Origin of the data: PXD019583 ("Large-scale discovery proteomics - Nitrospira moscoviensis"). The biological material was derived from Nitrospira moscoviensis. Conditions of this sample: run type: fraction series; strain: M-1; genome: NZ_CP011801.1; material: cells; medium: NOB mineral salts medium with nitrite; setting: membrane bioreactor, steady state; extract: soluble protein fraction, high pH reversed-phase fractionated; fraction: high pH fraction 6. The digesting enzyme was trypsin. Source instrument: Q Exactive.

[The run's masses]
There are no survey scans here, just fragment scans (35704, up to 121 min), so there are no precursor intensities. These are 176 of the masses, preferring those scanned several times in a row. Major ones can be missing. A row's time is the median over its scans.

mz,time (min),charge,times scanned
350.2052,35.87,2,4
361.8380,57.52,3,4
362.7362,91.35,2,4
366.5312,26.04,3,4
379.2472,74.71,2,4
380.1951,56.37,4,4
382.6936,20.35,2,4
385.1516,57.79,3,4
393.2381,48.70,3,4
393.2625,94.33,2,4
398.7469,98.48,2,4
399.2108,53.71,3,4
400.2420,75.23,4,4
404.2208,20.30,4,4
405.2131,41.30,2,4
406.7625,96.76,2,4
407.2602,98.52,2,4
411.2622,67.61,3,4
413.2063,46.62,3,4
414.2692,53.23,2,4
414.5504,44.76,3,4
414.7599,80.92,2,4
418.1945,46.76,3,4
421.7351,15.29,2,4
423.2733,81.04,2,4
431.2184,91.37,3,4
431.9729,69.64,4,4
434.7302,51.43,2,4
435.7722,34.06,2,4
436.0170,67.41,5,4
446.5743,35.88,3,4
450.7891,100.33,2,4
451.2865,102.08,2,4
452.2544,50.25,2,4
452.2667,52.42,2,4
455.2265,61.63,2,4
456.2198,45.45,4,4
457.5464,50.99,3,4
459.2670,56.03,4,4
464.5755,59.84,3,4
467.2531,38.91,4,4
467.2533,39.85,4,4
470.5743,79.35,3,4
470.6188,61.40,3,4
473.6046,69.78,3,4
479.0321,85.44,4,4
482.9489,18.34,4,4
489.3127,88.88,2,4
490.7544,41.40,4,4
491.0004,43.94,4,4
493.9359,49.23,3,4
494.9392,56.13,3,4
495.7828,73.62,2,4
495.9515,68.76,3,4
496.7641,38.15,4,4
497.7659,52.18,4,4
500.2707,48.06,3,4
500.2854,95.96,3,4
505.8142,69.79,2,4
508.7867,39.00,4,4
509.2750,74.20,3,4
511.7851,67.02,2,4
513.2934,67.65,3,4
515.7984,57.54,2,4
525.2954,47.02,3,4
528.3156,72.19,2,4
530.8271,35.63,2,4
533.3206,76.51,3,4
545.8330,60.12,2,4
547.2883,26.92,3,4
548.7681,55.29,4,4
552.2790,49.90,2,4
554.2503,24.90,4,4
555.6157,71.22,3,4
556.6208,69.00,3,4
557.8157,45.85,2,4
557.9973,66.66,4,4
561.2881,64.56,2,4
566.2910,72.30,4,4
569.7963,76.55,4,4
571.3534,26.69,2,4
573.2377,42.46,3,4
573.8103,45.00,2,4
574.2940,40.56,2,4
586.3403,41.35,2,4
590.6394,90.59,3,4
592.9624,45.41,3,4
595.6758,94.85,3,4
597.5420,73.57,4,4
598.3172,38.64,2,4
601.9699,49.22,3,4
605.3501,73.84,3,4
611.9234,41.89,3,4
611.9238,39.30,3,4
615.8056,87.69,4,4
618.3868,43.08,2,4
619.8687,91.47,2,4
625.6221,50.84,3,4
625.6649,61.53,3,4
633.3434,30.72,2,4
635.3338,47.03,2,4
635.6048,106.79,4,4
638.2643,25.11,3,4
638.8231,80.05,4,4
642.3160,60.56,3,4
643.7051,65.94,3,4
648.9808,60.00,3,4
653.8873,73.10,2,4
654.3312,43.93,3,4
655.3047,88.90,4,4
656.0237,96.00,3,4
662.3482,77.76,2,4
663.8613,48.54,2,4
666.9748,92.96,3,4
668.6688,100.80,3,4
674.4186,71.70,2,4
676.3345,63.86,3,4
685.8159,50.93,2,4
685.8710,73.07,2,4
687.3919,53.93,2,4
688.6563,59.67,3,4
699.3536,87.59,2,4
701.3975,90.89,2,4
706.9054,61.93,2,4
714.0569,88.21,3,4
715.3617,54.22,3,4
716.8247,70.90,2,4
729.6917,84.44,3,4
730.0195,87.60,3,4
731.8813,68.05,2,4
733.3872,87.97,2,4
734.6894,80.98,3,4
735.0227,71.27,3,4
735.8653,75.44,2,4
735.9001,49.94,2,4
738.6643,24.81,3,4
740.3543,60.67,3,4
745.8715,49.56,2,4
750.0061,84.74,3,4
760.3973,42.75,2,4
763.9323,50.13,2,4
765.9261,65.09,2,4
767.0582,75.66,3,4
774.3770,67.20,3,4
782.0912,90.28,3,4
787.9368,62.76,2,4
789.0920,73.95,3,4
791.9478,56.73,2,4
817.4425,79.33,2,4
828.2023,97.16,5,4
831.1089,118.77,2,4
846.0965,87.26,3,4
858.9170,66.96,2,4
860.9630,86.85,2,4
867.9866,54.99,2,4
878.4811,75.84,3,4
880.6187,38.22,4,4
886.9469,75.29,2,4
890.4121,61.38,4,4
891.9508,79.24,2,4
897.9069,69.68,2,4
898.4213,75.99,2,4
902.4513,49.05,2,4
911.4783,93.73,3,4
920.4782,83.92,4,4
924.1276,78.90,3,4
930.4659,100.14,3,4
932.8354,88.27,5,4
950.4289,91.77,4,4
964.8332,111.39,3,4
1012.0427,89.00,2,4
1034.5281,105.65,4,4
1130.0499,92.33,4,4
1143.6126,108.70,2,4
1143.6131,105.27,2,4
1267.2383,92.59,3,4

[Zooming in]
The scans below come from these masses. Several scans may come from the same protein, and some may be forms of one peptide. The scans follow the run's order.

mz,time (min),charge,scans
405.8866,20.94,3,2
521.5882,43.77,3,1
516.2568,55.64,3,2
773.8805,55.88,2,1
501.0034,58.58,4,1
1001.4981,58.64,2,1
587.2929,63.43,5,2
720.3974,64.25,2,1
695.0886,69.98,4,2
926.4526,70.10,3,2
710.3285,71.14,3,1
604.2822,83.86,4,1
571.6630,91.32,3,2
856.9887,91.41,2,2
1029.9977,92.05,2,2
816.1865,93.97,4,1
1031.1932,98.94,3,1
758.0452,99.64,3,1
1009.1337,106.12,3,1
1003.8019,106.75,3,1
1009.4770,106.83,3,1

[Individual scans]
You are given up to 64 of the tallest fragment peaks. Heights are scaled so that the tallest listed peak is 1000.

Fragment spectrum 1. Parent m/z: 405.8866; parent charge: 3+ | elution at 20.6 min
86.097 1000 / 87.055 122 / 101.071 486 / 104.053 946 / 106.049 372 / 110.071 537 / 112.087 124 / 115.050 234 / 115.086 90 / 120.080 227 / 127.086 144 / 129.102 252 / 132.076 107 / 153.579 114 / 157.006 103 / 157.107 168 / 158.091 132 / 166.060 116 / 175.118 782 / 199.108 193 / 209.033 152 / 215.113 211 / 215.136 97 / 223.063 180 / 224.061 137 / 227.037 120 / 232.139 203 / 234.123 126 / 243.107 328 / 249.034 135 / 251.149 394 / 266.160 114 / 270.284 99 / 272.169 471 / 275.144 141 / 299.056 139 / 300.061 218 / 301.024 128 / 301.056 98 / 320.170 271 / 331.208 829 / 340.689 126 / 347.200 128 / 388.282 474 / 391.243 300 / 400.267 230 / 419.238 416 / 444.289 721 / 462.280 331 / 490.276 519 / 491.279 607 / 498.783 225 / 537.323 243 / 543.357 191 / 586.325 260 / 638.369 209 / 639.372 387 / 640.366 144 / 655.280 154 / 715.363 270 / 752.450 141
Ranking:
1. LHSTSM[Oxidation]VLVGR 99%
Ions assigned:
86.097 1000 [Imm-L/I] / 87.055 122 [?] / 101.071 486 [?] / 104.053 946 [Imm-M] / 106.049 372 [?] / 110.071 537 [Imm-H] / 112.087 124 [Imm-R-NH3] / 115.050 234 [?] / 115.086 90 [?] / 120.080 227 [?] / 127.086 144 [?] / 129.102 252 [?] / 132.076 107 [?] / 153.579 114 [?] / 157.006 103 [?] / 157.107 168 [y1-H2O] / 158.091 132 [y1-NH3] / 166.060 116 [?] / 175.118 782 [y1] / 199.108 193 [?] / 209.033 152 [?] / 215.113 211 [y2-NH3] / 215.136 97 [?] / 223.063 180 [?] / 224.061 137 [?] / 227.037 120 [?] / 232.139 203 [y2] / 234.123 126 [?] / 243.107 328 [?] / 249.034 135 [?] / 251.149 394 [b2] / 266.160 114 [?] / 270.284 99 [?] / 272.169 471 [?] / 275.144 141 [?] / 299.056 139 [?] / 300.061 218 [?] / 301.024 128 [?] / 301.056 98 [?] / 320.170 271 [b3-H2O] / 331.208 829 [y3] / 340.689 126 [?] / 347.200 128 [?] / 388.282 474 [?] / 391.243 300 [?] / 400.267 230 [?] / 419.238 416 [?] / 444.289 721 [y4] / 462.280 331 [?] / 490.276 519 [?] / 491.279 607 [?] / 498.783 225 [?] / 537.323 243 [?] / 543.357 191 [y5] / 586.325 260 [?] / 638.369 209 [?] / 639.372 387 [?] / 640.366 144 [?] / 655.280 154 [b6-H2O] / 715.363 270 [?] / 752.450 141 [?]

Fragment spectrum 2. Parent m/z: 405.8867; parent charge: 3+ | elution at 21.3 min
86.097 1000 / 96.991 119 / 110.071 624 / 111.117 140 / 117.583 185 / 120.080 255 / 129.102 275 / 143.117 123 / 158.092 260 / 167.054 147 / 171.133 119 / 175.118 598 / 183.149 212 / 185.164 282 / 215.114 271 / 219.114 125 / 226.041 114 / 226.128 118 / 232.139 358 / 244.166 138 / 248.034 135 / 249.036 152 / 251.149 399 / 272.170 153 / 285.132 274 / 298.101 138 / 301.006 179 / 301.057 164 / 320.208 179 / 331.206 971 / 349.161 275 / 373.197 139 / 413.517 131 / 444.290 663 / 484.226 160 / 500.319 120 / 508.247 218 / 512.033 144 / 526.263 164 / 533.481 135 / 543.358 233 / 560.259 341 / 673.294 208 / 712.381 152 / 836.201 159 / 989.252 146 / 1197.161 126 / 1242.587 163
Same precursor as scan 1. Recurring here: that scan's b2, y1, y2, y3, y4 and y5.
Ranking:
1. LHSTSM[Oxidation]VLVGR 99%
Ions assigned:
86.097 1000 [Imm-L/I] / 96.991 119 [?] / 110.071 624 [Imm-H] / 111.117 140 [?] / 117.583 185 [?] / 120.080 255 [?] / 129.102 275 [?] / 143.117 123 [?] / 158.092 260 [y1-NH3] / 167.054 147 [?] / 171.133 119 [?] / 175.118 598 [y1] / 183.149 212 [?] / 185.164 282 [?] / 215.114 271 [y2-NH3] / 219.114 125 [?] / 226.041 114 [?] / 226.128 118 [?] / 232.139 358 [y2] / 244.166 138 [?] / 248.034 135 [?] / 249.036 152 [?] / 251.149 399 [b2] / 272.170 153 [?] / 285.132 274 [?] / 298.101 138 [?] / 301.006 179 [?] / 301.057 164 [?] / 320.208 179 [?] / 331.206 971 [y3] / 349.161 275 [?] / 373.197 139 [?] / 413.517 131 [?] / 444.290 663 [y4] / 484.226 160 [?] / 500.319 120 [?] / 508.247 218 [b5-H2O] / 512.033 144 [?] / 526.263 164 [b5] / 533.481 135 [?] / 543.358 233 [y5] / 560.259 341 [?] / 673.294 208 [b6] / 712.381 152 [?] / 836.201 159 [?] / 989.252 146 [?] / 1197.161 126 [?] / 1242.587 163 [?]

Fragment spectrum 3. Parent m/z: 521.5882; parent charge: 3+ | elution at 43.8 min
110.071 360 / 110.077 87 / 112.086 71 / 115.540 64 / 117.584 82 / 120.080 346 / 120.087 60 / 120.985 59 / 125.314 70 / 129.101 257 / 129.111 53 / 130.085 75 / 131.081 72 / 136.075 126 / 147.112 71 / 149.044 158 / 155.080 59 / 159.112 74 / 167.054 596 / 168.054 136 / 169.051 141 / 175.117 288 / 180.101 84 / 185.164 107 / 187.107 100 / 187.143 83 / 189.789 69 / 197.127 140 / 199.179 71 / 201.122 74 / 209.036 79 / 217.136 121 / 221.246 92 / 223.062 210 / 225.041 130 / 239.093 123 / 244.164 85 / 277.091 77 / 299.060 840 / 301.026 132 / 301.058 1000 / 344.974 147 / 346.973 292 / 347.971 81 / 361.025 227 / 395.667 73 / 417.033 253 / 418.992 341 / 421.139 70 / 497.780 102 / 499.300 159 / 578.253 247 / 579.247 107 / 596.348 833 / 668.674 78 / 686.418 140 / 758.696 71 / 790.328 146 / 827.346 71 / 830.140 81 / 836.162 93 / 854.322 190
Ranking:
1. RFGC[Carbamidomethyl]GM[Oxidation]EIPGGPLR 90%
Ions assigned:
110.071 360 [?] / 110.077 87 [?] / 112.086 71 [Imm-R-NH3] / 115.540 64 [?] / 117.584 82 [?] / 120.080 346 [Imm-F] / 120.087 60 [?] / 120.985 59 [?] / 125.314 70 [?] / 129.101 257 [?] / 129.111 53 [a1] / 130.085 75 [?] / 131.081 72 [?] / 136.075 126 [?] / 147.112 71 [?] / 149.044 158 [?] / 155.080 59 [?] / 159.112 74 [?] / 167.054 596 [?] / 168.054 136 [?] / 169.051 141 [?] / 175.117 288 [y1] / 180.101 84 [?] / 185.164 107 [?] / 187.107 100 [?] / 187.143 83 [?] / 189.789 69 [?] / 197.127 140 [?] / 199.179 71 [?] / 201.122 74 [?] / 209.036 79 [?] / 217.136 121 [?] / 221.246 92 [?] / 223.062 210 [?] / 225.041 130 [?] / 239.093 123 [?] / 244.164 85 [?] / 277.091 77 [?] / 299.060 840 [?] / 301.026 132 [?] / 301.058 1000 [?] / 344.974 147 [?] / 346.973 292 [?] / 347.971 81 [?] / 361.025 227 [?] / 395.667 73 [?] / 417.033 253 [?] / 418.992 341 [?] / 421.139 70 [?] / 497.780 102 [?] / 499.300 159 [y5] / 578.253 247 [b5] / 579.247 107 [?] / 596.348 833 [y6] / 668.674 78 [?] / 686.418 140 [?] / 758.696 71 [?] / 790.328 146 [b7-CH4SO] / 827.346 71 [?] / 830.140 81 [?] / 836.162 93 [?] / 854.322 190 [b7]

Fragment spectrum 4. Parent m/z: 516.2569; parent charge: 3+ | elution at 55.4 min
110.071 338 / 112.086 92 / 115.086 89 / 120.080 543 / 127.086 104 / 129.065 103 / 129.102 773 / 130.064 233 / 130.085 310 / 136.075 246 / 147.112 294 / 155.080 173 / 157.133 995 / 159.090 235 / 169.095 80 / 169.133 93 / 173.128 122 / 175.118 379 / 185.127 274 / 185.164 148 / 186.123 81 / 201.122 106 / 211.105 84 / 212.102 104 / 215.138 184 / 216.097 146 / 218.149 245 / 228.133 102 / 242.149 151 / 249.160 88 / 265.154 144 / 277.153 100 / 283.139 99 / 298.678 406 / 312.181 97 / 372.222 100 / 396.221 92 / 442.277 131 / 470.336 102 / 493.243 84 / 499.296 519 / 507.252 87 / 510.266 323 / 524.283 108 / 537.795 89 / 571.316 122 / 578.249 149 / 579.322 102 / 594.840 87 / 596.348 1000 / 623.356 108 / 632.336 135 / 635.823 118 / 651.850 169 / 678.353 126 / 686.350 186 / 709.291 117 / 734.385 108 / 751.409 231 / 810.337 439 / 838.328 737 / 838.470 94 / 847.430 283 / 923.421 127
Compared with scan 3, the neutral mass is about 15.99 Da lighter. Shared peaks include that scan's b5, y1, y5 and y6. Moved by the same mass: scan 3's b7 to 838.33.
Ranking:
1. RFGC[Carbamidomethyl]GMEIPGGPLR 99%
Ions assigned:
110.071 338 [?] / 112.086 92 [Imm-R-NH3] / 115.086 89 [?] / 120.080 543 [Imm-F] / 127.086 104 [?] / 129.065 103 [?] / 129.102 773 [?] / 130.064 233 [?] / 130.085 310 [?] / 136.075 246 [?] / 147.112 294 [?] / 155.080 173 [?] / 157.133 995 [?] / 159.090 235 [?] / 169.095 80 [?] / 169.133 93 [?] / 173.128 122 [?] / 175.118 379 [y1] / 185.127 274 [?] / 185.164 148 [?] / 186.123 81 [?] / 201.122 106 [?] / 211.105 84 [?] / 212.102 104 [internal-PGG] / 215.138 184 [?] / 216.097 146 [?] / 218.149 245 [?] / 228.133 102 [?] / 242.149 151 [?] / 249.160 88 [?] / 265.154 144 [?] / 277.153 100 [?] / 283.139 99 [?] / 298.678 406 [y6++] / 312.181 97 [?] / 372.222 100 [?] / 396.221 92 [?] / 442.277 131 [y4] / 470.336 102 [?] / 493.243 84 [?] / 499.296 519 [y5] / 507.252 87 [?] / 510.266 323 [?] / 524.283 108 [?] / 537.795 89 [?] / 571.316 122 [?] / 578.249 149 [b5] / 579.322 102 [y6-NH3] / 594.840 87 [?] / 596.348 1000 [y6] / 623.356 108 [?] / 632.336 135 [?] / 635.823 118 [?] / 651.850 169 [?] / 678.353 126 [?] / 686.350 186 [?] / 709.291 117 [b6] / 734.385 108 [?] / 751.409 231 [?] / 810.337 439 [a7] / 838.328 737 [b7] / 838.470 94 [y8] / 847.430 283 [?] / 923.421 127 [?]

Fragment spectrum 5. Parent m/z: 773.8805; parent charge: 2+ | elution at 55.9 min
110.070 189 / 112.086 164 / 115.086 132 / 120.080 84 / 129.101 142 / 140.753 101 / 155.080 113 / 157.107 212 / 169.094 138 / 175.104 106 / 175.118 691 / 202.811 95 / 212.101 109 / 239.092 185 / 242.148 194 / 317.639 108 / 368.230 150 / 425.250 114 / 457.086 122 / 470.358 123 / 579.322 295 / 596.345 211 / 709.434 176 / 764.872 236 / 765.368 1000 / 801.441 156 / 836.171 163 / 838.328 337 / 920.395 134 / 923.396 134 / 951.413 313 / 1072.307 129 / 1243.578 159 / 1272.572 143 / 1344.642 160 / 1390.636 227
Same neutral mass as scan 4, in a different charge state and at about the same time. The peaks in common include that scan's b7, y1 and y6.
Ranking:
1. RFGC[Carbamidomethyl]GMEIPGGPLR 90%
Ions assigned:
110.070 189 [?] / 112.086 164 [Imm-R-NH3] / 115.086 132 [?] / 120.080 84 [Imm-F] / 129.101 142 [?] / 140.753 101 [?] / 155.080 113 [internal-PG] / 157.107 212 [y1-H2O] / 169.094 138 [?] / 175.104 106 [?] / 175.118 691 [y1] / 202.811 95 [?] / 212.101 109 [internal-PGG] / 239.092 185 [?] / 242.148 194 [?] / 317.639 108 [?] / 368.230 150 [y3-NH3] / 425.250 114 [y4-NH3] / 457.086 122 [?] / 470.358 123 [?] / 579.322 295 [y6-NH3] / 596.345 211 [y6] / 709.434 176 [y7] / 764.872 236 [p-H2O++] / 765.368 1000 [p-NH3++] / 801.441 156 [?] / 836.171 163 [?] / 838.328 337 [b7] / 920.395 134 [?] / 923.396 134 [?] / 951.413 313 [b8] / 1072.307 129 [?] / 1243.578 159 [y12] / 1272.572 143 [?] / 1344.642 160 [?] / 1390.636 227 [y13]

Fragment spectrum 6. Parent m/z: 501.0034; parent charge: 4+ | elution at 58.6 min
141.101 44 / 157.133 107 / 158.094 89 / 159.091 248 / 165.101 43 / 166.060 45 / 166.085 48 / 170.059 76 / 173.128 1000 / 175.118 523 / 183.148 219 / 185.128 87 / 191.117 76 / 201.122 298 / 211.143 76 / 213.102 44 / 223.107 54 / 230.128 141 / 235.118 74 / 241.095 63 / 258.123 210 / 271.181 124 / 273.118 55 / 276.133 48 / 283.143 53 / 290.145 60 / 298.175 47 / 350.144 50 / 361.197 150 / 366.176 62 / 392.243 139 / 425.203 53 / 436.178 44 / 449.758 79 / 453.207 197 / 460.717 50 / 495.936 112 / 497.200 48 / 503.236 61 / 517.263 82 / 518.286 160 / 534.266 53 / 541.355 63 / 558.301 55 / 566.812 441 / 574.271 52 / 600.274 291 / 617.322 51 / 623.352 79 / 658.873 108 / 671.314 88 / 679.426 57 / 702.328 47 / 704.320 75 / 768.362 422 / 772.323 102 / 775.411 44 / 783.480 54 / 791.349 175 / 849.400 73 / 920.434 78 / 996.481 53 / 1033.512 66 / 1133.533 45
Ranking:
1. TVIAFQAHHIDPAFYDR 99%
Ions assigned:
141.101 44 [?] / 157.133 107 [internal-IA-CO] / 158.094 89 [y1-NH3] / 159.091 248 [?] / 165.101 43 [?] / 166.060 45 [?] / 166.085 48 [?] / 170.059 76 [?] / 173.128 1000 [a2] / 175.118 523 [y1] / 183.148 219 [?] / 185.128 87 [internal-IA] / 191.117 76 [?] / 201.122 298 [b2] / 211.143 76 [?] / 213.102 44 [?] / 223.107 54 [?] / 230.128 141 [?] / 235.118 74 [?] / 241.095 63 [?] / 258.123 210 [?] / 271.181 124 [?] / 273.118 55 [y2-NH3] / 276.133 48 [internal-FQ] / 283.143 53 [?] / 290.145 60 [y2] / 298.175 47 [?] / 350.144 50 [?] / 361.197 150 [?] / 366.176 62 [internal-HID] / 392.243 139 [?] / 425.203 53 [?] / 436.178 44 [y3-NH3] / 449.758 79 [?] / 453.207 197 [y3] / 460.717 50 [?] / 495.936 112 [?] / 497.200 48 [internal-AFYD] / 503.236 61 [internal-HHID] / 517.263 82 [?] / 518.286 160 [?] / 534.266 53 [?] / 541.355 63 [?] / 558.301 55 [?] / 566.812 441 [?] / 574.271 52 [?] / 600.274 291 [y4] / 617.322 51 [b11++] / 623.352 79 [?] / 658.873 108 [?] / 671.314 88 [y5] / 679.426 57 [?] / 702.328 47 [?] / 704.320 75 [?] / 768.362 422 [y6] / 772.323 102 [?] / 775.411 44 [?] / 783.480 54 [?] / 791.349 175 [?] / 849.400 73 [?] / 920.434 78 [?] / 996.481 53 [y8] / 1033.512 66 [?] / 1133.533 45 [y9]

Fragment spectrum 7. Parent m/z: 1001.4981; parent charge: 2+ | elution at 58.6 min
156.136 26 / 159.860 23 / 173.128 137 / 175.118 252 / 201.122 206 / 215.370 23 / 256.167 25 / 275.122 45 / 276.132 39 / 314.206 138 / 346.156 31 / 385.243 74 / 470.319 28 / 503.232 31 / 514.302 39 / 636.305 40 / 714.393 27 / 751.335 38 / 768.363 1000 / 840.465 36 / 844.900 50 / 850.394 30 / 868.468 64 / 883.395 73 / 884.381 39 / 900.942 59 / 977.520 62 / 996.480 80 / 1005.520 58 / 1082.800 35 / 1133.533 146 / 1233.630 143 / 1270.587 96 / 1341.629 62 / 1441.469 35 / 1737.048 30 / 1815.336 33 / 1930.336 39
Ranking:
1. TVIAFQAHHIDPAFYDR as its M+1 isotope 99%
Ions assigned:
156.136 26 [?] / 159.860 23 [?] / 173.128 137 [a2] / 175.118 252 [y1] / 201.122 206 [b2] / 215.370 23 [?] / 256.167 25 [?] / 275.122 45 [internal-HH] / 276.132 39 [internal-FQ] / 314.206 138 [b3] / 346.156 31 [?] / 385.243 74 [b4] / 470.319 28 [?] / 503.232 31 [internal-HHID] / 514.302 39 [b5-H2O] / 636.305 40 [?] / 714.393 27 [?] / 751.335 38 [y6-NH3] / 768.363 1000 [y6] / 840.465 36 [a8] / 844.900 50 [?] / 850.394 30 [?] / 868.468 64 [b8] / 883.395 73 [y7] / 884.381 39 [?] / 900.942 59 [y15++] / 977.520 62 [?] / 996.480 80 [y8] / 1005.520 58 [b9] / 1082.800 35 [?] / 1133.533 146 [y9] / 1233.630 143 [b11] / 1270.587 96 [y10] / 1341.629 62 [y11] / 1441.469 35 [?] / 1737.048 30 [?] / 1815.336 33 [?] / 1930.336 39 [?]

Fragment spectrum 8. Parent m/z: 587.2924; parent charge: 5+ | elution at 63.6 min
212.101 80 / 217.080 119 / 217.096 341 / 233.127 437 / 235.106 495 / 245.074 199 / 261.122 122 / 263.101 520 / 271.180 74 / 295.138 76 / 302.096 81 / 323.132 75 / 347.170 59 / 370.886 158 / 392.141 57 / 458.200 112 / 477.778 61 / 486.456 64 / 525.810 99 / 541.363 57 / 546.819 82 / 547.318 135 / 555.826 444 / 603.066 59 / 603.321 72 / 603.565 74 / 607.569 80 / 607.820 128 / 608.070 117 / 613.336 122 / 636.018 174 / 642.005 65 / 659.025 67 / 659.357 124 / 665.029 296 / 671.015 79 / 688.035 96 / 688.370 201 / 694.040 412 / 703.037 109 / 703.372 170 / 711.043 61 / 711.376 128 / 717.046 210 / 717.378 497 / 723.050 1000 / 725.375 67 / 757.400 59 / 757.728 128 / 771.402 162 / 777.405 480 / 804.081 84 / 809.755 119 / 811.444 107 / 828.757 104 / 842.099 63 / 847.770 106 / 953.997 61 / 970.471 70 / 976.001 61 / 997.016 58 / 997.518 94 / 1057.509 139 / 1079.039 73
Ranking:
1. FDEGGPYSSSGARPWIDAVNREPIRR 99%
Ions assigned:
212.101 80 [internal-GGP] / 217.080 119 [internal-DE-CO] / 217.096 341 [?] / 233.127 437 [internal-PY-CO] / 235.106 495 [a2] / 245.074 199 [internal-DE] / 261.122 122 [internal-PY] / 263.101 520 [b2] / 271.180 74 [y4++] / 295.138 76 [?] / 302.096 81 [internal-DEG] / 323.132 75 [?] / 347.170 59 [?] / 370.886 158 [y9+++] / 392.141 57 [b3] / 458.200 112 [?] / 477.778 61 [?] / 486.456 64 [?] / 525.810 99 [?] / 541.363 57 [?] / 546.819 82 [y9-H2O++] / 547.318 135 [?] / 555.826 444 [y9++] / 603.066 59 [?] / 603.321 72 [?] / 603.565 74 [?] / 607.569 80 [?] / 607.820 128 [?] / 608.070 117 [?] / 613.336 122 [y10++] / 636.018 174 [y16+++] / 642.005 65 [?] / 659.025 67 [?] / 659.357 124 [?] / 665.029 296 [y17+++] / 671.015 79 [?] / 688.035 96 [?] / 688.370 201 [?] / 694.040 412 [y18+++] / 703.037 109 [?] / 703.372 170 [?] / 711.043 61 [?] / 711.376 128 [?] / 717.046 210 [?] / 717.378 497 [?] / 723.050 1000 [y19+++] / 725.375 67 [?] / 757.400 59 [?] / 757.728 128 [?] / 771.402 162 [?] / 777.405 480 [y20+++] / 804.081 84 [?] / 809.755 119 [y21+++] / 811.444 107 [y13++] / 828.757 104 [y22+++] / 842.099 63 [?] / 847.770 106 [y23+++] / 953.997 61 [?] / 970.471 70 [?] / 976.001 61 [?] / 997.016 58 [?] / 997.518 94 [?] / 1057.509 139 [?] / 1079.039 73 [?]

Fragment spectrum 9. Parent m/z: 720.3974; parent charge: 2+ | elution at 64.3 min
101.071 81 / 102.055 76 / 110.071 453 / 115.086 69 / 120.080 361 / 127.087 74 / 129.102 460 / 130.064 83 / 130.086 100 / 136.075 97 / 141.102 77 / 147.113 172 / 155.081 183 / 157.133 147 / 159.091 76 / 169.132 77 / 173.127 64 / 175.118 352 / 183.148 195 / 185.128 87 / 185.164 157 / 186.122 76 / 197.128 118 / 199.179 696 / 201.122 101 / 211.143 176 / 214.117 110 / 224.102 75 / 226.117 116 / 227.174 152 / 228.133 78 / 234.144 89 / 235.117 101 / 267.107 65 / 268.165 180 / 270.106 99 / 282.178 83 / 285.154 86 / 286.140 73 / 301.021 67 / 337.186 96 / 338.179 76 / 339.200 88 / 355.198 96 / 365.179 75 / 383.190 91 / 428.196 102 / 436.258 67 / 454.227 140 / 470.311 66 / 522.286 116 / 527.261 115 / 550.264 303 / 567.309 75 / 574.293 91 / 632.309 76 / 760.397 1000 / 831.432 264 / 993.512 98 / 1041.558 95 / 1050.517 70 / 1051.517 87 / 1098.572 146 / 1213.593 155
Ranking:
1. ILDGPLAPIGC[Carbamidomethyl]VSK 99%
Ions assigned:
101.071 81 [?] / 102.055 76 [?] / 110.071 453 [?] / 115.086 69 [?] / 120.080 361 [?] / 127.087 74 [?] / 129.102 460 [y1-H2O] / 130.064 83 [?] / 130.086 100 [y1-NH3] / 136.075 97 [?] / 141.102 77 [?] / 147.113 172 [y1] / 155.081 183 [?] / 157.133 147 [?] / 159.091 76 [?] / 169.132 77 [?] / 173.127 64 [?] / 175.118 352 [?] / 183.148 195 [?] / 185.128 87 [?] / 185.164 157 [?] / 186.122 76 [?] / 197.128 118 [?] / 199.179 696 [a2] / 201.122 101 [?] / 211.143 176 [?] / 214.117 110 [?] / 224.102 75 [?] / 226.117 116 [?] / 227.174 152 [b2] / 228.133 78 [?] / 234.144 89 [y2] / 235.117 101 [?] / 267.107 65 [?] / 268.165 180 [internal-GPL] / 270.106 99 [internal-DGP] / 282.178 83 [internal-PLA] / 285.154 86 [?] / 286.140 73 [internal-LDG] / 301.021 67 [?] / 337.186 96 [?] / 338.179 76 [?] / 339.200 88 [internal-GPLA] / 355.198 96 [?] / 365.179 75 [?] / 383.190 91 [internal-LDGP] / 428.196 102 [internal-PIGC[Carbamidomethyl]] / 436.258 67 [?] / 454.227 140 [?] / 470.311 66 [?] / 522.286 116 [?] / 527.261 115 [internal-PIGC[Carbamidomethyl]V] / 550.264 303 [y5] / 567.309 75 [?] / 574.293 91 [?] / 632.309 76 [?] / 760.397 1000 [y7] / 831.432 264 [y8] / 993.512 98 [?] / 1041.558 95 [y10] / 1050.517 70 [?] / 1051.517 87 [?] / 1098.572 146 [?] / 1213.593 155 [?]

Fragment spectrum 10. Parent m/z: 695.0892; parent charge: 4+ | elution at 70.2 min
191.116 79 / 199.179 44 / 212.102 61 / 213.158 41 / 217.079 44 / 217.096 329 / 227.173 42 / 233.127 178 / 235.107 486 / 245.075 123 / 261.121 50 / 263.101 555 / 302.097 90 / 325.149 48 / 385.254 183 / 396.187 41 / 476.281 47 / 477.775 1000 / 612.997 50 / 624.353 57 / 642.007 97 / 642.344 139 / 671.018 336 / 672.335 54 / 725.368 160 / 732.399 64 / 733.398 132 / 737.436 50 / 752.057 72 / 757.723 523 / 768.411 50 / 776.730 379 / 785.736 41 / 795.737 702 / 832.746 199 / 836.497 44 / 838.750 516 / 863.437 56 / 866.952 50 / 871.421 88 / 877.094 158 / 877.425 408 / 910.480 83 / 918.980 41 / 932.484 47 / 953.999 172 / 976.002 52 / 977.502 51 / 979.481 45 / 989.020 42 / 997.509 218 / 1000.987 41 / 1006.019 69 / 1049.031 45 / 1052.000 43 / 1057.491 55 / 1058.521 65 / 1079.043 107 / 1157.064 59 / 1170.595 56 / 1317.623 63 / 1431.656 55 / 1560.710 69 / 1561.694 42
Ranking:
1. FDEGGPYSSSGARPWIDAVNREPIR as its M+1 isotope 99%
Ions assigned:
191.116 79 [?] / 199.179 44 [?] / 212.102 61 [internal-GGP] / 213.158 41 [?] / 217.079 44 [internal-DE-CO] / 217.096 329 [?] / 227.173 42 [?] / 233.127 178 [internal-PY-CO] / 235.107 486 [a2] / 245.075 123 [internal-DE] / 261.121 50 [internal-PY] / 263.101 555 [b2] / 302.097 90 [internal-DEG] / 325.149 48 [?] / 385.254 183 [y3] / 396.187 41 [?] / 476.281 47 [?] / 477.775 1000 [y8++] / 612.997 50 [y16+++] / 624.353 57 [?] / 642.007 97 [y17+++] / 642.344 139 [y17+++ 13C] / 671.018 336 [y18+++] / 672.335 54 [?] / 725.368 160 [y19+++] / 732.399 64 [?] / 733.398 132 [y12++] / 737.436 50 [?] / 752.057 72 [?] / 757.723 523 [y20+++] / 768.411 50 [?] / 776.730 379 [y21+++] / 785.736 41 [?] / 795.737 702 [y22+++] / 832.746 199 [?] / 836.497 44 [?] / 838.750 516 [y23+++] / 863.437 56 [?] / 866.952 50 [?] / 871.421 88 [?] / 877.094 158 [y24+++] / 877.425 408 [y24+++ 13C] / 910.480 83 [y16-NH3++] / 918.980 41 [?] / 932.484 47 [?] / 953.999 172 [y17-NH3++] / 976.002 52 [?] / 977.502 51 [?] / 979.481 45 [?] / 989.020 42 [?] / 997.509 218 [y18-NH3++] / 1000.987 41 [?] / 1006.019 69 [y18++] / 1049.031 45 [?] / 1052.000 43 [?] / 1057.491 55 [?] / 1058.521 65 [?] / 1079.043 107 [y19-NH3++] / 1157.064 59 [?] / 1170.595 56 [?] / 1317.623 63 [?] / 1431.656 55 [?] / 1560.710 69 [?] / 1561.694 42 [?]

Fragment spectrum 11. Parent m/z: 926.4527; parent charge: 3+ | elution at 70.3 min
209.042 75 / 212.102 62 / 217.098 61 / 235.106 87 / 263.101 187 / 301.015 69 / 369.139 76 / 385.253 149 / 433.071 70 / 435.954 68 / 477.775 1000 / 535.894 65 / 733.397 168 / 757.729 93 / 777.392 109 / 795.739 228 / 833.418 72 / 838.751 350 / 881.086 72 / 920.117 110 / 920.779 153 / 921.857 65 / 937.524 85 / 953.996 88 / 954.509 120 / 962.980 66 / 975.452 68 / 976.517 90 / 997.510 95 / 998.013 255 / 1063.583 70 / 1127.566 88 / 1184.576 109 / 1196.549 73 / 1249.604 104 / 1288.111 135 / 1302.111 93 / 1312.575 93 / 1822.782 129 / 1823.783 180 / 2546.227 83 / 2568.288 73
Ranking:
1. FDEGGPYSSSGARPWIDAVNREPIR as its M+1 isotope 60%
Ions assigned:
209.042 75 [?] / 212.102 62 [internal-GGP] / 217.098 61 [?] / 235.106 87 [a2] / 263.101 187 [b2] / 301.015 69 [?] / 369.139 76 [?] / 385.253 149 [y3] / 433.071 70 [?] / 435.954 68 [?] / 477.775 1000 [y8++] / 535.894 65 [?] / 733.397 168 [y12++] / 757.729 93 [?] / 777.392 109 [?] / 795.739 228 [y22+++] / 833.418 72 [?] / 838.751 350 [y23+++] / 881.086 72 [?] / 920.117 110 [p-H2O+++] / 920.779 153 [?] / 921.857 65 [?] / 937.524 85 [y8-NH3] / 953.996 88 [y17-NH3++] / 954.509 120 [?] / 962.980 66 [?] / 975.452 68 [?] / 976.517 90 [?] / 997.510 95 [y18-NH3++] / 998.013 255 [y18-NH3++ 13C] / 1063.583 70 [?] / 1127.566 88 [y20-NH3++] / 1184.576 109 [y22-NH3++] / 1196.549 73 [b22++] / 1249.604 104 [?] / 1288.111 135 [?] / 1302.111 93 [?] / 1312.575 93 [?] / 1822.782 129 [b17] / 1823.783 180 [b17 13C] / 2546.227 83 [?] / 2568.288 73 [?]

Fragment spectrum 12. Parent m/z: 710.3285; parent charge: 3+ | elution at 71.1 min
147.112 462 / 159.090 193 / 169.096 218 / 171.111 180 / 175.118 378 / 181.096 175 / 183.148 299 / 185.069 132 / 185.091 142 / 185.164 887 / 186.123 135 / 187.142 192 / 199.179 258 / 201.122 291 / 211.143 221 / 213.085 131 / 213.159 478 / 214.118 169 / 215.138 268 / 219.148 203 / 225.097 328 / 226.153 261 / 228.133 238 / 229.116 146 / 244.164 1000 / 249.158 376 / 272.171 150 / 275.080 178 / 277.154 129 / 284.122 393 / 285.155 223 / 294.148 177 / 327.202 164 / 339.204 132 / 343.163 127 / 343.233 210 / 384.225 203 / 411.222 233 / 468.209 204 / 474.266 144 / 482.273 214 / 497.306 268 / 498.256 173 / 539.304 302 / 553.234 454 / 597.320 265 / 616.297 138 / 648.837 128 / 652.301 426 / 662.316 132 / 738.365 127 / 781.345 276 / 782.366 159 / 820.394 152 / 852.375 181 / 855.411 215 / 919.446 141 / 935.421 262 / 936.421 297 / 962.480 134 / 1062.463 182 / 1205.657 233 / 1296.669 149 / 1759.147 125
Ranking:
1. HSEQAVEATIAFC[Carbamidomethyl]NYIM[Oxidation]K as its M+1 isotope 85%
Ions assigned:
147.112 462 [y1] / 159.090 193 [?] / 169.096 218 [?] / 171.111 180 [?] / 175.118 378 [?] / 181.096 175 [?] / 183.148 299 [?] / 185.069 132 [?] / 185.091 142 [?] / 185.164 887 [?] / 186.123 135 [?] / 187.142 192 [?] / 199.179 258 [?] / 201.122 291 [?] / 211.143 221 [?] / 213.085 131 [?] / 213.159 478 [?] / 214.118 169 [?] / 215.138 268 [?] / 219.148 203 [?] / 225.097 328 [b2] / 226.153 261 [?] / 228.133 238 [?] / 229.116 146 [?] / 244.164 1000 [?] / 249.158 376 [?] / 272.171 150 [?] / 275.080 178 [?] / 277.154 129 [?] / 284.122 393 [?] / 285.155 223 [?] / 294.148 177 [y2] / 327.202 164 [?] / 339.204 132 [?] / 343.163 127 [?] / 343.233 210 [y3-CH4SO] / 384.225 203 [?] / 411.222 233 [?] / 468.209 204 [b9-H2O++] / 474.266 144 [?] / 482.273 214 [?] / 497.306 268 [?] / 498.256 173 [?] / 539.304 302 [?] / 553.234 454 [b5] / 597.320 265 [?] / 616.297 138 [?] / 648.837 128 [?] / 652.301 426 [b6] / 662.316 132 [?] / 738.365 127 [?] / 781.345 276 [b7] / 782.366 159 [?] / 820.394 152 [?] / 852.375 181 [b8] / 855.411 215 [?] / 919.446 141 [?] / 935.421 262 [b9-H2O] / 936.421 297 [b9-H2O 13C] / 962.480 134 [?] / 1062.463 182 [y8] / 1205.657 233 [?] / 1296.669 149 [?] / 1759.147 125 [?]

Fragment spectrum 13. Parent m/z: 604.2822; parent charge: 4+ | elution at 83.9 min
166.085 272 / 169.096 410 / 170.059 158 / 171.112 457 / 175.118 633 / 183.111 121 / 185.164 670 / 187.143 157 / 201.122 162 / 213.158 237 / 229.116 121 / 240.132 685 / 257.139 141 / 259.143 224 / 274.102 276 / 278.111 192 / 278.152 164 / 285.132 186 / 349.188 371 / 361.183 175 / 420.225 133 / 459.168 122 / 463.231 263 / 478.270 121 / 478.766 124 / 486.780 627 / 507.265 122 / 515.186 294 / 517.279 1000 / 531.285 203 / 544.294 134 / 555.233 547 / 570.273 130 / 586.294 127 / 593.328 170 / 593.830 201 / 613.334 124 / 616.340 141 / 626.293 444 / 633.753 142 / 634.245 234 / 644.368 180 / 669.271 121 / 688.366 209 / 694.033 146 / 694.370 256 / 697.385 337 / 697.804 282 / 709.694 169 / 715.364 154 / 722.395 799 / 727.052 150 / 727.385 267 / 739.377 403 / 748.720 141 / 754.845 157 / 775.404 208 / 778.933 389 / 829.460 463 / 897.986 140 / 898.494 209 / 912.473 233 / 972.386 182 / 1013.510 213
Ranking:
1. HFDDLESGAHVWLC[Carbamidomethyl]EVPAAMK as its M+2 isotope 90%
Ions assigned:
166.085 272 [?] / 169.096 410 [?] / 170.059 158 [?] / 171.112 457 [?] / 175.118 633 [?] / 183.111 121 [?] / 185.164 670 [?] / 187.143 157 [?] / 201.122 162 [?] / 213.158 237 [?] / 229.116 121 [?] / 240.132 685 [internal-PAA] / 257.139 141 [a2] / 259.143 224 [y5++] / 274.102 276 [internal-ESG] / 278.111 192 [?] / 278.152 164 [y2] / 285.132 186 [b2] / 349.188 371 [y3] / 361.183 175 [?] / 420.225 133 [y4] / 459.168 122 [?] / 463.231 263 [?] / 478.270 121 [?] / 478.766 124 [?] / 486.780 627 [?] / 507.265 122 [?] / 515.186 294 [b4] / 517.279 1000 [y5] / 531.285 203 [?] / 544.294 134 [?] / 555.233 547 [b10++] / 570.273 130 [?] / 586.294 127 [?] / 593.328 170 [?] / 593.830 201 [?] / 613.334 124 [?] / 616.340 141 [y6] / 626.293 444 [?] / 633.753 142 [?] / 634.245 234 [?] / 644.368 180 [?] / 669.271 121 [?] / 688.366 209 [?] / 694.033 146 [?] / 694.370 256 [?] / 697.385 337 [?] / 697.804 282 [b12++] / 709.694 169 [?] / 715.364 154 [?] / 722.395 799 [?] / 727.052 150 [?] / 727.385 267 [y7-H2O] / 739.377 403 [?] / 748.720 141 [?] / 754.845 157 [?] / 775.404 208 [?] / 778.933 389 [?] / 829.460 463 [?] / 897.986 140 [?] / 898.494 209 [?] / 912.473 233 [?] / 972.386 182 [?] / 1013.510 213 [?]

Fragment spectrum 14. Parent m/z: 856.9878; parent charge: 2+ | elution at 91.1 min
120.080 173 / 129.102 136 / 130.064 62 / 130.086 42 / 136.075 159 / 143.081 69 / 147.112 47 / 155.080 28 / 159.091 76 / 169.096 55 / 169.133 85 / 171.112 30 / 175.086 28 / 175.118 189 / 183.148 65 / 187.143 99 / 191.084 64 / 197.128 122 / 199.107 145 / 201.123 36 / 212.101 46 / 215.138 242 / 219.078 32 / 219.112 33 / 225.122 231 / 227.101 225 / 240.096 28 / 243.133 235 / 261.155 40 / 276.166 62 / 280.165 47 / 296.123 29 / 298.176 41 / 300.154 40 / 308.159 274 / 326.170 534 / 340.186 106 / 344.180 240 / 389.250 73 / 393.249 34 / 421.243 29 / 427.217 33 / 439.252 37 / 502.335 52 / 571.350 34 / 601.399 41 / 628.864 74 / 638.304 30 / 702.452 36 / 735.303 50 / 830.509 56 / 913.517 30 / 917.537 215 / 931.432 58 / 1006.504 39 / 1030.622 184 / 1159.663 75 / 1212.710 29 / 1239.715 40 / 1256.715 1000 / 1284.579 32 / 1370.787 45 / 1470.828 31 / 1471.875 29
Ranking:
1. ELTLPELSQTVILTR 99%
Ions assigned:
120.080 173 [?] / 129.102 136 [?] / 130.064 62 [?] / 130.086 42 [?] / 136.075 159 [?] / 143.081 69 [?] / 147.112 47 [?] / 155.080 28 [?] / 159.091 76 [?] / 169.096 55 [?] / 169.133 85 [?] / 171.112 30 [?] / 175.086 28 [?] / 175.118 189 [y1] / 183.148 65 [?] / 187.143 99 [?] / 191.084 64 [?] / 197.128 122 [?] / 199.107 145 [internal-PE-CO] / 201.123 36 [internal-LS] / 212.101 46 [?] / 215.138 242 [a2] / 219.078 32 [?] / 219.112 33 [?] / 225.122 231 [b2-H2O] / 227.101 225 [internal-PE] / 240.096 28 [?] / 243.133 235 [b2] / 261.155 40 [?] / 276.166 62 [y2] / 280.165 47 [?] / 296.123 29 [?] / 298.176 41 [?] / 300.154 40 [?] / 308.159 274 [?] / 326.170 534 [b3-H2O] / 340.186 106 [internal-LPE] / 344.180 240 [b3] / 389.250 73 [y3] / 393.249 34 [?] / 421.243 29 [?] / 427.217 33 [internal-PELS] / 439.252 37 [b4-H2O] / 502.335 52 [y4] / 571.350 34 [?] / 601.399 41 [y5] / 628.864 74 [y11++] / 638.304 30 [?] / 702.452 36 [y6] / 735.303 50 [?] / 830.509 56 [y7] / 913.517 30 [?] / 917.537 215 [y8] / 931.432 58 [?] / 1006.504 39 [?] / 1030.622 184 [y9] / 1159.663 75 [y10] / 1212.710 29 [?] / 1239.715 40 [?] / 1256.715 1000 [y11] / 1284.579 32 [?] / 1370.787 45 [?] / 1470.828 31 [y13] / 1471.875 29 [?]

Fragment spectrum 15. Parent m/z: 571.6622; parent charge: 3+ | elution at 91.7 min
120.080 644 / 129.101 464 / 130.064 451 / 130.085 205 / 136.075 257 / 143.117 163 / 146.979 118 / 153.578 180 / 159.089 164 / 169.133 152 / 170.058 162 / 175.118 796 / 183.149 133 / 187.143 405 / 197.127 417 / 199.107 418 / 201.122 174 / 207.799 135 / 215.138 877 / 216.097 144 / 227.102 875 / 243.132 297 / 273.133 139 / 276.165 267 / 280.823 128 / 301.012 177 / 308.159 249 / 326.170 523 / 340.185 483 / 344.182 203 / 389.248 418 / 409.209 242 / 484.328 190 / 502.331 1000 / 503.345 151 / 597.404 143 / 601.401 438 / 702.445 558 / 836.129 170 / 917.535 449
The same neutral mass as scan 14, in a different charge state. Recurring here: scan 14's b3, y1, y2, y3, y4, y5, y6 and y8.
Ranking:
1. ELTLPELSQTVILTR 99%
Ions assigned:
120.080 644 [?] / 129.101 464 [?] / 130.064 451 [?] / 130.085 205 [?] / 136.075 257 [?] / 143.117 163 [?] / 146.979 118 [?] / 153.578 180 [?] / 159.089 164 [?] / 169.133 152 [?] / 170.058 162 [?] / 175.118 796 [y1] / 183.149 133 [?] / 187.143 405 [?] / 197.127 417 [?] / 199.107 418 [internal-PE-CO] / 201.122 174 [internal-LS] / 207.799 135 [?] / 215.138 877 [a2] / 216.097 144 [internal-SQ] / 227.102 875 [internal-PE] / 243.132 297 [b2] / 273.133 139 [?] / 276.165 267 [y2] / 280.823 128 [?] / 301.012 177 [?] / 308.159 249 [?] / 326.170 523 [b3-H2O] / 340.185 483 [internal-LPE] / 344.182 203 [b3] / 389.248 418 [y3] / 409.209 242 [?] / 484.328 190 [y4-H2O] / 502.331 1000 [y4] / 503.345 151 [?] / 597.404 143 [?] / 601.401 438 [y5] / 702.445 558 [y6] / 836.129 170 [?] / 917.535 449 [y8]

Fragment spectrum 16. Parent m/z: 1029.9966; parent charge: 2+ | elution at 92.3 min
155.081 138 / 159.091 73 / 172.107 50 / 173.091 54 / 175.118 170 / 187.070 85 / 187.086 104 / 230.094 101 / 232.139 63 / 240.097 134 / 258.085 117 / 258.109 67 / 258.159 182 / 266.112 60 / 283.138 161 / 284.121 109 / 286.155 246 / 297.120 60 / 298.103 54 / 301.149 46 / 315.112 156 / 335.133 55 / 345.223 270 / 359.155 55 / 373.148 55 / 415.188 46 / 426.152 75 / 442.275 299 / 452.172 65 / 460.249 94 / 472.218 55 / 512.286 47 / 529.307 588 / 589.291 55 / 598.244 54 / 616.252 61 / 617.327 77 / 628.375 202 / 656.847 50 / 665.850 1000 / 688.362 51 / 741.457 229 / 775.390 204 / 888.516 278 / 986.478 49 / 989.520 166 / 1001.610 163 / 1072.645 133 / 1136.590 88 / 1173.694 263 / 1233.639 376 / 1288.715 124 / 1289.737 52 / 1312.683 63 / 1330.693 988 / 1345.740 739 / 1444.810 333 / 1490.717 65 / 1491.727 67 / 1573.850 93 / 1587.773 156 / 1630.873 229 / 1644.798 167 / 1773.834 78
Ranking:
1. VWEGPC[Carbamidomethyl]PPFTLSVEDAVR 99%
Ions assigned:
155.081 138 [internal-GP] / 159.091 73 [Imm-W] / 172.107 50 [?] / 173.091 54 [?] / 175.118 170 [y1] / 187.070 85 [internal-EG] / 187.086 104 [?] / 230.094 101 [?] / 232.139 63 [?] / 240.097 134 [?] / 258.085 117 [?] / 258.109 67 [?] / 258.159 182 [a2] / 266.112 60 [internal-EGP-H2O] / 283.138 161 [?] / 284.121 109 [internal-EGP] / 286.155 246 [b2] / 297.120 60 [?] / 298.103 54 [?] / 301.149 46 [?] / 315.112 156 [internal-GPC[Carbamidomethyl]] / 335.133 55 [?] / 345.223 270 [y3] / 359.155 55 [?] / 373.148 55 [internal-WEG] / 415.188 46 [?] / 426.152 75 [?] / 442.275 299 [?] / 452.172 65 [?] / 460.249 94 [y4] / 472.218 55 [b4] / 512.286 47 [?] / 529.307 588 [?] / 589.291 55 [y5] / 598.244 54 [?] / 616.252 61 [?] / 617.327 77 [y11++] / 628.375 202 [?] / 656.847 50 [y12-H2O++] / 665.850 1000 [y12++] / 688.362 51 [y6] / 741.457 229 [?] / 775.390 204 [y7] / 888.516 278 [?] / 986.478 49 [?] / 989.520 166 [y9] / 1001.610 163 [?] / 1072.645 133 [?] / 1136.590 88 [y10] / 1173.694 263 [?] / 1233.639 376 [y11] / 1288.715 124 [?] / 1289.737 52 [?] / 1312.683 63 [y12-H2O] / 1330.693 988 [y12] / 1345.740 739 [?] / 1444.810 333 [?] / 1490.717 65 [y13] / 1491.727 67 [y13 13C] / 1573.850 93 [?] / 1587.773 156 [y14] / 1630.873 229 [?] / 1644.798 167 [y15] / 1773.834 78 [y16]
Probable co-eluting peptide: ATEQGEVGDTALFLVSPLGR (2+, m/z 1030.54): b2 (173.09), y2 (232.14), y4 (442.28), y5 (529.31), b6 (616.25), y6 (628.38), y7 (741.46), y9 (1001.61), y10 (1072.65), y11 (1173.69), y12 (1288.72), y13 (1345.74), y14 (1444.81), y15 (1573.85), y16 (1630.87)

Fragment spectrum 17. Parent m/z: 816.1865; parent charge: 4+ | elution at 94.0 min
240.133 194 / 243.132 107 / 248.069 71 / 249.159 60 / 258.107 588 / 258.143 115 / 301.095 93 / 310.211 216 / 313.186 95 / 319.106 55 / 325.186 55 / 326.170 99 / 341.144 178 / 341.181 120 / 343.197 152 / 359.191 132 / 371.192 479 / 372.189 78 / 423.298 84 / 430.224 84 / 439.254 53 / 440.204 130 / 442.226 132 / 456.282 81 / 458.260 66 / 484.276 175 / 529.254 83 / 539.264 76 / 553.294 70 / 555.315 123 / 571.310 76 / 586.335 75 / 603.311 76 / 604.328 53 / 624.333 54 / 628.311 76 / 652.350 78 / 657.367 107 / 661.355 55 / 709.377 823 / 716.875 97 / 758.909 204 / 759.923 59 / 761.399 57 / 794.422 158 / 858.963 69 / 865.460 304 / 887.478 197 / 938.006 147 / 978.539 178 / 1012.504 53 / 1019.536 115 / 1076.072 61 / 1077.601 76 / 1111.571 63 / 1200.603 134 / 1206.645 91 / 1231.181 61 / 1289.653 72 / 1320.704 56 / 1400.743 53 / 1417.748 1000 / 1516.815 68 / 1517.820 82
Ranking:
1. GAELIASC[Carbamidomethyl]PIVLYTGSLVPNEVIAHARPDAK 99%
Ions assigned:
240.133 194 [internal-GSL-H2O] / 243.132 107 [internal-EL] / 248.069 71 [internal-SC[Carbamidomethyl]] / 249.159 60 [?] / 258.107 588 [b3] / 258.143 115 [internal-GSL] / 301.095 93 [internal-ASC[Carbamidomethyl]-H2O] / 310.211 216 [internal-PIV] / 313.186 95 [?] / 319.106 55 [internal-ASC[Carbamidomethyl]] / 325.186 55 [?] / 326.170 99 [?] / 341.144 178 [internal-PNE] / 341.181 120 [?] / 343.197 152 [a4] / 359.191 132 [internal-TGSL] / 371.192 479 [b4] / 372.189 78 [?] / 423.298 84 [?] / 430.224 84 [y4] / 439.254 53 [?] / 440.204 130 [?] / 442.226 132 [?] / 456.282 81 [a5] / 458.260 66 [?] / 484.276 175 [b5] / 529.254 83 [?] / 539.264 76 [?] / 553.294 70 [internal-PNEVI] / 555.315 123 [b6] / 571.310 76 [?] / 586.335 75 [y5] / 603.311 76 [?] / 604.328 53 [?] / 624.333 54 [b7-H2O] / 628.311 76 [?] / 652.350 78 [y12-NH3++] / 657.367 107 [y6] / 661.355 55 [?] / 709.377 823 [y13++] / 716.875 97 [?] / 758.909 204 [y14++] / 759.923 59 [?] / 761.399 57 [?] / 794.422 158 [y7] / 858.963 69 [y16++] / 865.460 304 [y8] / 887.478 197 [y17++] / 938.006 147 [y18++] / 978.539 178 [y9] / 1012.504 53 [b10] / 1019.536 115 [y19++] / 1076.072 61 [y20++] / 1077.601 76 [y10] / 1111.571 63 [b11] / 1200.603 134 [?] / 1206.645 91 [y11] / 1231.181 61 [?] / 1289.653 72 [?] / 1320.704 56 [y12] / 1400.743 53 [y13-NH3] / 1417.748 1000 [y13] / 1516.815 68 [y14] / 1517.820 82 [y14 13C]

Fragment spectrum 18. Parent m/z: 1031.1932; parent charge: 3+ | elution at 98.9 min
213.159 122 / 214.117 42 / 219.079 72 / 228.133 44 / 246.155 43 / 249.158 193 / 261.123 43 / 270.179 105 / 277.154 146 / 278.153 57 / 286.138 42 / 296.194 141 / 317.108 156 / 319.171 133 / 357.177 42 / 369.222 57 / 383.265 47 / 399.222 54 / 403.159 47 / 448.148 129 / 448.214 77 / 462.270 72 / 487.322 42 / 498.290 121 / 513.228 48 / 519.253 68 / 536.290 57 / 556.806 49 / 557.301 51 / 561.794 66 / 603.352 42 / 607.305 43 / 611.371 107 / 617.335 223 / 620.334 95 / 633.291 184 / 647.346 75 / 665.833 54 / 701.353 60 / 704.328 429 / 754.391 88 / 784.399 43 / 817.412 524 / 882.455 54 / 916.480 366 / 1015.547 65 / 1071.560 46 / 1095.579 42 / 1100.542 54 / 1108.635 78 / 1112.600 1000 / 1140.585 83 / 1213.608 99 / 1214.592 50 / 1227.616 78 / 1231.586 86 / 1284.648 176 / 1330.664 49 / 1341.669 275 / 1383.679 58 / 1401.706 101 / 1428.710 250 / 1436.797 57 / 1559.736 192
Ranking: unidentified

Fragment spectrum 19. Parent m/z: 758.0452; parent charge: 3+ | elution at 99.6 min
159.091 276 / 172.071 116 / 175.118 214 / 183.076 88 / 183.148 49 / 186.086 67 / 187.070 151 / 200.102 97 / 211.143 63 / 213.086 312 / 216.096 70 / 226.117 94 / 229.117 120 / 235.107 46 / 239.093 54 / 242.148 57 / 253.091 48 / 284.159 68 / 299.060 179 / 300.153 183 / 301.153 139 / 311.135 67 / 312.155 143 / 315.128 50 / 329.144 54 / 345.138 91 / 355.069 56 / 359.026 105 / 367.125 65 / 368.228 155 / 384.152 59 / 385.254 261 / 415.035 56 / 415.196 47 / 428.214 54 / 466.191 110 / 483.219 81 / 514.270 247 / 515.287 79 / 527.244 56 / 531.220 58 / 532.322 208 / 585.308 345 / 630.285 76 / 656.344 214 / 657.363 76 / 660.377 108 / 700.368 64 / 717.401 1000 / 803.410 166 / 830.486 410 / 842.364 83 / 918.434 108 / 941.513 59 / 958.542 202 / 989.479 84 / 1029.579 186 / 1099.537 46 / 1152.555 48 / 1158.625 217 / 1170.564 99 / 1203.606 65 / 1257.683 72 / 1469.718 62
Ranking:
1. DAIAGILDHYTLADFAAGRPQG 99%
Ions assigned:
159.091 276 [?] / 172.071 116 [?] / 175.118 214 [?] / 183.076 88 [?] / 183.148 49 [?] / 186.086 67 [y2-H2O] / 187.070 151 [b2] / 200.102 97 [internal-AAG] / 211.143 63 [?] / 213.086 312 [?] / 216.096 70 [?] / 226.117 94 [?] / 229.117 120 [?] / 235.107 46 [?] / 239.093 54 [?] / 242.148 57 [internal-IAG] / 253.091 48 [?] / 284.159 68 [?] / 299.060 179 [?] / 300.153 183 [b3] / 301.153 139 [y3] / 311.135 67 [?] / 312.155 143 [?] / 315.128 50 [?] / 329.144 54 [?] / 345.138 91 [?] / 355.069 56 [?] / 359.026 105 [?] / 367.125 65 [?] / 368.228 155 [?] / 384.152 59 [?] / 385.254 261 [?] / 415.035 56 [?] / 415.196 47 [?] / 428.214 54 [b5] / 466.191 110 [?] / 483.219 81 [?] / 514.270 247 [y5] / 515.287 79 [?] / 527.244 56 [?] / 531.220 58 [?] / 532.322 208 [?] / 585.308 345 [y6] / 630.285 76 [?] / 656.344 214 [y7] / 657.363 76 [?] / 660.377 108 [?] / 700.368 64 [?] / 717.401 1000 [?] / 803.410 166 [y8] / 830.486 410 [?] / 842.364 83 [?] / 918.434 108 [y9] / 941.513 59 [?] / 958.542 202 [?] / 989.479 84 [y10] / 1029.579 186 [?] / 1099.537 46 [?] / 1152.555 48 [b11-H2O] / 1158.625 217 [?] / 1170.564 99 [b11] / 1203.606 65 [y12] / 1257.683 72 [?] / 1469.718 62 [b14]

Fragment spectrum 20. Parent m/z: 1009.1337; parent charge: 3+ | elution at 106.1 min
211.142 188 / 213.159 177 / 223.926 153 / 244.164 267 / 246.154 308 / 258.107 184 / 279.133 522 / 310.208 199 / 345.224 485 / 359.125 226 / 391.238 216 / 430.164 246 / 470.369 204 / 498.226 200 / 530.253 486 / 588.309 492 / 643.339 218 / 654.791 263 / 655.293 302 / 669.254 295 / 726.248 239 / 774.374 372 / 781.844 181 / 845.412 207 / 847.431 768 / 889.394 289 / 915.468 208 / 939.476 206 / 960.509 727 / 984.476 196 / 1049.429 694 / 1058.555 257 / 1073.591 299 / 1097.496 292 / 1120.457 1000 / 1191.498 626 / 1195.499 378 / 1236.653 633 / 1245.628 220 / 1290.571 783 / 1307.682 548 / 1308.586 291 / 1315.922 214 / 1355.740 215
Ranking:
1. VMDSSGM[Oxidation]TLEQIVDVIVAAC[Carbamidomethyl]DADQDVAR as its M+1 isotope 45%
2. VM[Oxidation]DSSGMTLEQIVDVIVAAC[Carbamidomethyl]DADQDVAR as its M+1 isotope 40%
Positional isomers that this scan does not fully resolve.
Ions assigned for the leading candidate:
211.142 188 [?] / 213.159 177 [?] / 223.926 153 [?] / 244.164 267 [?] / 246.154 308 [y2] / 258.107 184 [?] / 279.133 522 [?] / 310.208 199 [?] / 345.224 485 [y3] / 359.125 226 [?] / 391.238 216 [?] / 430.164 246 [?] / 470.369 204 [?] / 498.226 200 [?] / 530.253 486 [?] / 588.309 492 [y5] / 643.339 218 [?] / 654.791 263 [?] / 655.293 302 [?] / 669.254 295 [?] / 726.248 239 [?] / 774.374 372 [y7] / 781.844 181 [?] / 845.412 207 [?] / 847.431 768 [?] / 889.394 289 [y8] / 915.468 208 [y17++] / 939.476 206 [?] / 960.509 727 [?] / 984.476 196 [?] / 1049.429 694 [y9] / 1058.555 257 [?] / 1073.591 299 [?] / 1097.496 292 [?] / 1120.457 1000 [y10] / 1191.498 626 [y11] / 1195.499 378 [b11] / 1236.653 633 [?] / 1245.628 220 [?] / 1290.571 783 [y12] / 1307.682 548 [?] / 1308.586 291 [b12] / 1315.922 214 [?] / 1355.740 215 [?]

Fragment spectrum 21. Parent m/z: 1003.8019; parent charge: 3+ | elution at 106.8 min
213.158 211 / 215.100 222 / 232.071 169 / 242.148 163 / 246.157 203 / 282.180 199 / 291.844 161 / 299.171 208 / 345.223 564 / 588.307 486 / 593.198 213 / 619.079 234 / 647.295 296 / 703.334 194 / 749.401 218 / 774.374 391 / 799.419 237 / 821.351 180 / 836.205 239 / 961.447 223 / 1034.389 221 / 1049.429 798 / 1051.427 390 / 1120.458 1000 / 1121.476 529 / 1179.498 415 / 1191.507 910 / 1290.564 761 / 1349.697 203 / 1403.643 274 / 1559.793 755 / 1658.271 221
Ranking:
1. VMDSSGMTLEQIVDVIVAAC[Carbamidomethyl]DADQDVAR as its M+1 isotope 90%
Ions assigned:
213.158 211 [internal-IV] / 215.100 222 [internal-VD] / 232.071 169 [?] / 242.148 163 [internal-QI] / 246.157 203 [y2] / 282.180 199 [?] / 291.844 161 [?] / 299.171 208 [?] / 345.223 564 [y3] / 588.307 486 [y5] / 593.198 213 [?] / 619.079 234 [?] / 647.295 296 [?] / 703.334 194 [y6] / 749.401 218 [?] / 774.374 391 [y7] / 799.419 237 [?] / 821.351 180 [?] / 836.205 239 [?] / 961.447 223 [?] / 1034.389 221 [?] / 1049.429 798 [y9] / 1051.427 390 [b10] / 1120.458 1000 [y10] / 1121.476 529 [?] / 1179.498 415 [b11] / 1191.507 910 [y11] / 1290.564 761 [y12] / 1349.697 203 [?] / 1403.643 274 [y13] / 1559.793 755 [?] / 1658.271 221 [?]

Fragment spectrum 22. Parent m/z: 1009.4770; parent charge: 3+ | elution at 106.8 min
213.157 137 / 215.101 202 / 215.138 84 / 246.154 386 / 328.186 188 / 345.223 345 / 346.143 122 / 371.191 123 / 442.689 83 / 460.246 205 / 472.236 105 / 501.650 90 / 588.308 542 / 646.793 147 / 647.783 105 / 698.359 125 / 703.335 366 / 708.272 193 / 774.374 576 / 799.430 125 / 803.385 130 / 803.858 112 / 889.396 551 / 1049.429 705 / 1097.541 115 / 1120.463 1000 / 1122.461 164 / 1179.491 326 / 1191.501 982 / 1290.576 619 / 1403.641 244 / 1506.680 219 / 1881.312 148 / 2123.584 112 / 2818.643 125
Ranking:
1. VMDSSGM[Oxidation]TLEQIVDVIVAAC[Carbamidomethyl]DADQDVAR as its M+2 isotope 80%
2. VM[Oxidation]DSSGMTLEQIVDVIVAAC[Carbamidomethyl]DADQDVAR as its M+2 isotope 5%
Positional isomers that this scan does not fully resolve.
Ions assigned for the leading candidate:
213.157 137 [internal-IV] / 215.101 202 [internal-VD] / 215.138 84 [internal-TL] / 246.154 386 [y2] / 328.186 188 [internal-IVD] / 345.223 345 [y3] / 346.143 122 [b3] / 371.191 123 [internal-LEQ] / 442.689 83 [?] / 460.246 205 [y4] / 472.236 105 [internal-TLEQ] / 501.650 90 [?] / 588.308 542 [y5] / 646.793 147 [?] / 647.783 105 [?] / 698.359 125 [?] / 703.335 366 [y6] / 708.272 193 [?] / 774.374 576 [y7] / 799.430 125 [?] / 803.385 130 [?] / 803.858 112 [?] / 889.396 551 [y8] / 1049.429 705 [y9] / 1097.541 115 [?] / 1120.463 1000 [y10] / 1122.461 164 [?] / 1179.491 326 [?] / 1191.501 982 [y11] / 1290.576 619 [y12] / 1403.641 244 [y13] / 1506.680 219 [?] / 1881.312 148 [?] / 2123.584 112 [?] / 2818.643 125 [?]

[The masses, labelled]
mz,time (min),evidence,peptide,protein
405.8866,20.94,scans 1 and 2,LHSTSM[Oxidation]VLVGR,cobM
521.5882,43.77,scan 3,RFGC[Carbamidomethyl]GM[Oxidation]EIPGGPLR,Uncharacterized protein (A0A0K2G7Q4)
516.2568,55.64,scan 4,RFGC[Carbamidomethyl]GMEIPGGPLR,Uncharacterized protein (A0A0K2G7Q4)
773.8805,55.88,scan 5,RFGC[Carbamidomethyl]GMEIPGGPLR,Uncharacterized protein (A0A0K2G7Q4)
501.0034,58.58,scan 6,TVIAFQAHHIDPAFYDR,Uncharacterized protein (A0A0K2G7Q4)
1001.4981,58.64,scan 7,TVIAFQAHHIDPAFYDR as its M+1 isotope,Uncharacterized protein (A0A0K2G7Q4)
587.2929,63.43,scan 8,FDEGGPYSSSGARPWIDAVNREPIRR,Uncharacterized protein (A0A0K2G7Q4)
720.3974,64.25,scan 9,ILDGPLAPIGC[Carbamidomethyl]VSK,Putative HTH-type transcriptional regulator rrf2-like (A0A0K2GFG9)
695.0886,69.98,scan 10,FDEGGPYSSSGARPWIDAVNREPIR as its M+1 isotope,Uncharacterized protein (A0A0K2G7Q4)
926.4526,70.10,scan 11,FDEGGPYSSSGARPWIDAVNREPIR as its M+1 isotope (uncertain),"Uncharacterized protein (A0A0K2G7Q4), if the peptide is right"
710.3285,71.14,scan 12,HSEQAVEATIAFC[Carbamidomethyl]NYIM[Oxidation]K as its M+1 isotope,Uncharacterized protein (A0A0K2G7Q4)
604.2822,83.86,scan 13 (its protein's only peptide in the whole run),HFDDLESGAHVWLC[Carbamidomethyl]EVPAAMK as its M+2 isotope,Uncharacterized protein (A0A0K2GBW8) (rests on one peptide)
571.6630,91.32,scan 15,ELTLPELSQTVILTR,cobM
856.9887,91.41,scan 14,ELTLPELSQTVILTR,cobM
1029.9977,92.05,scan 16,VWEGPC[Carbamidomethyl]PPFTLSVEDAVR,Uncharacterized protein (A0A0K2G7Q4)
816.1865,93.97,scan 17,GAELIASC[Carbamidomethyl]PIVLYTGSLVPNEVIAHARPDAK,cobM
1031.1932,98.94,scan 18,unlabelled,-
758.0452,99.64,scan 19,DAIAGILDHYTLADFAAGRPQG,Putative HTH-type transcriptional regulator rrf2-like (A0A0K2GFG9)
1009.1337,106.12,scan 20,VMDSSGM[Oxidation]TLEQIVDVIVAAC[Carbamidomethyl]DADQDVAR as its M+1 isotope (site uncertain),cobM
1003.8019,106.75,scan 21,VMDSSGMTLEQIVDVIVAAC[Carbamidomethyl]DADQDVAR as its M+1 isotope,cobM
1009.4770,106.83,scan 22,VMDSSGM[Oxidation]TLEQIVDVIVAAC[Carbamidomethyl]DADQDVAR as its M+2 isotope (site uncertain),cobM

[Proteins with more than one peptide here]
- Scans 1, 2, 14, 15, 17, 20, 21 and 22: 4 peptides of Precorrin-4 C(11)-methyltransferase (cobM, A0A0K2GAQ3). These scans cover residues 20-78, 123-137 and 216-226 of its 263 residues.
- Scans 3, 4, 5, 6, 7, 8, 10, 12 and 16: 6 peptides of Uncharacterized protein (NITMOv2_0519, A0A0K2G7Q4). These scans cover residues 28-41, 305-322, 329-372 and 386-402 of its 438 residues. Scan 11 may belong here too.
- Scans 9 and 19: 2 peptides of Putative HTH-type transcriptional regulator rrf2-like (NITMOv2_3195, A0A0K2GFG9). These scans cover residues 82-95 and 123-144 of its 144 residues.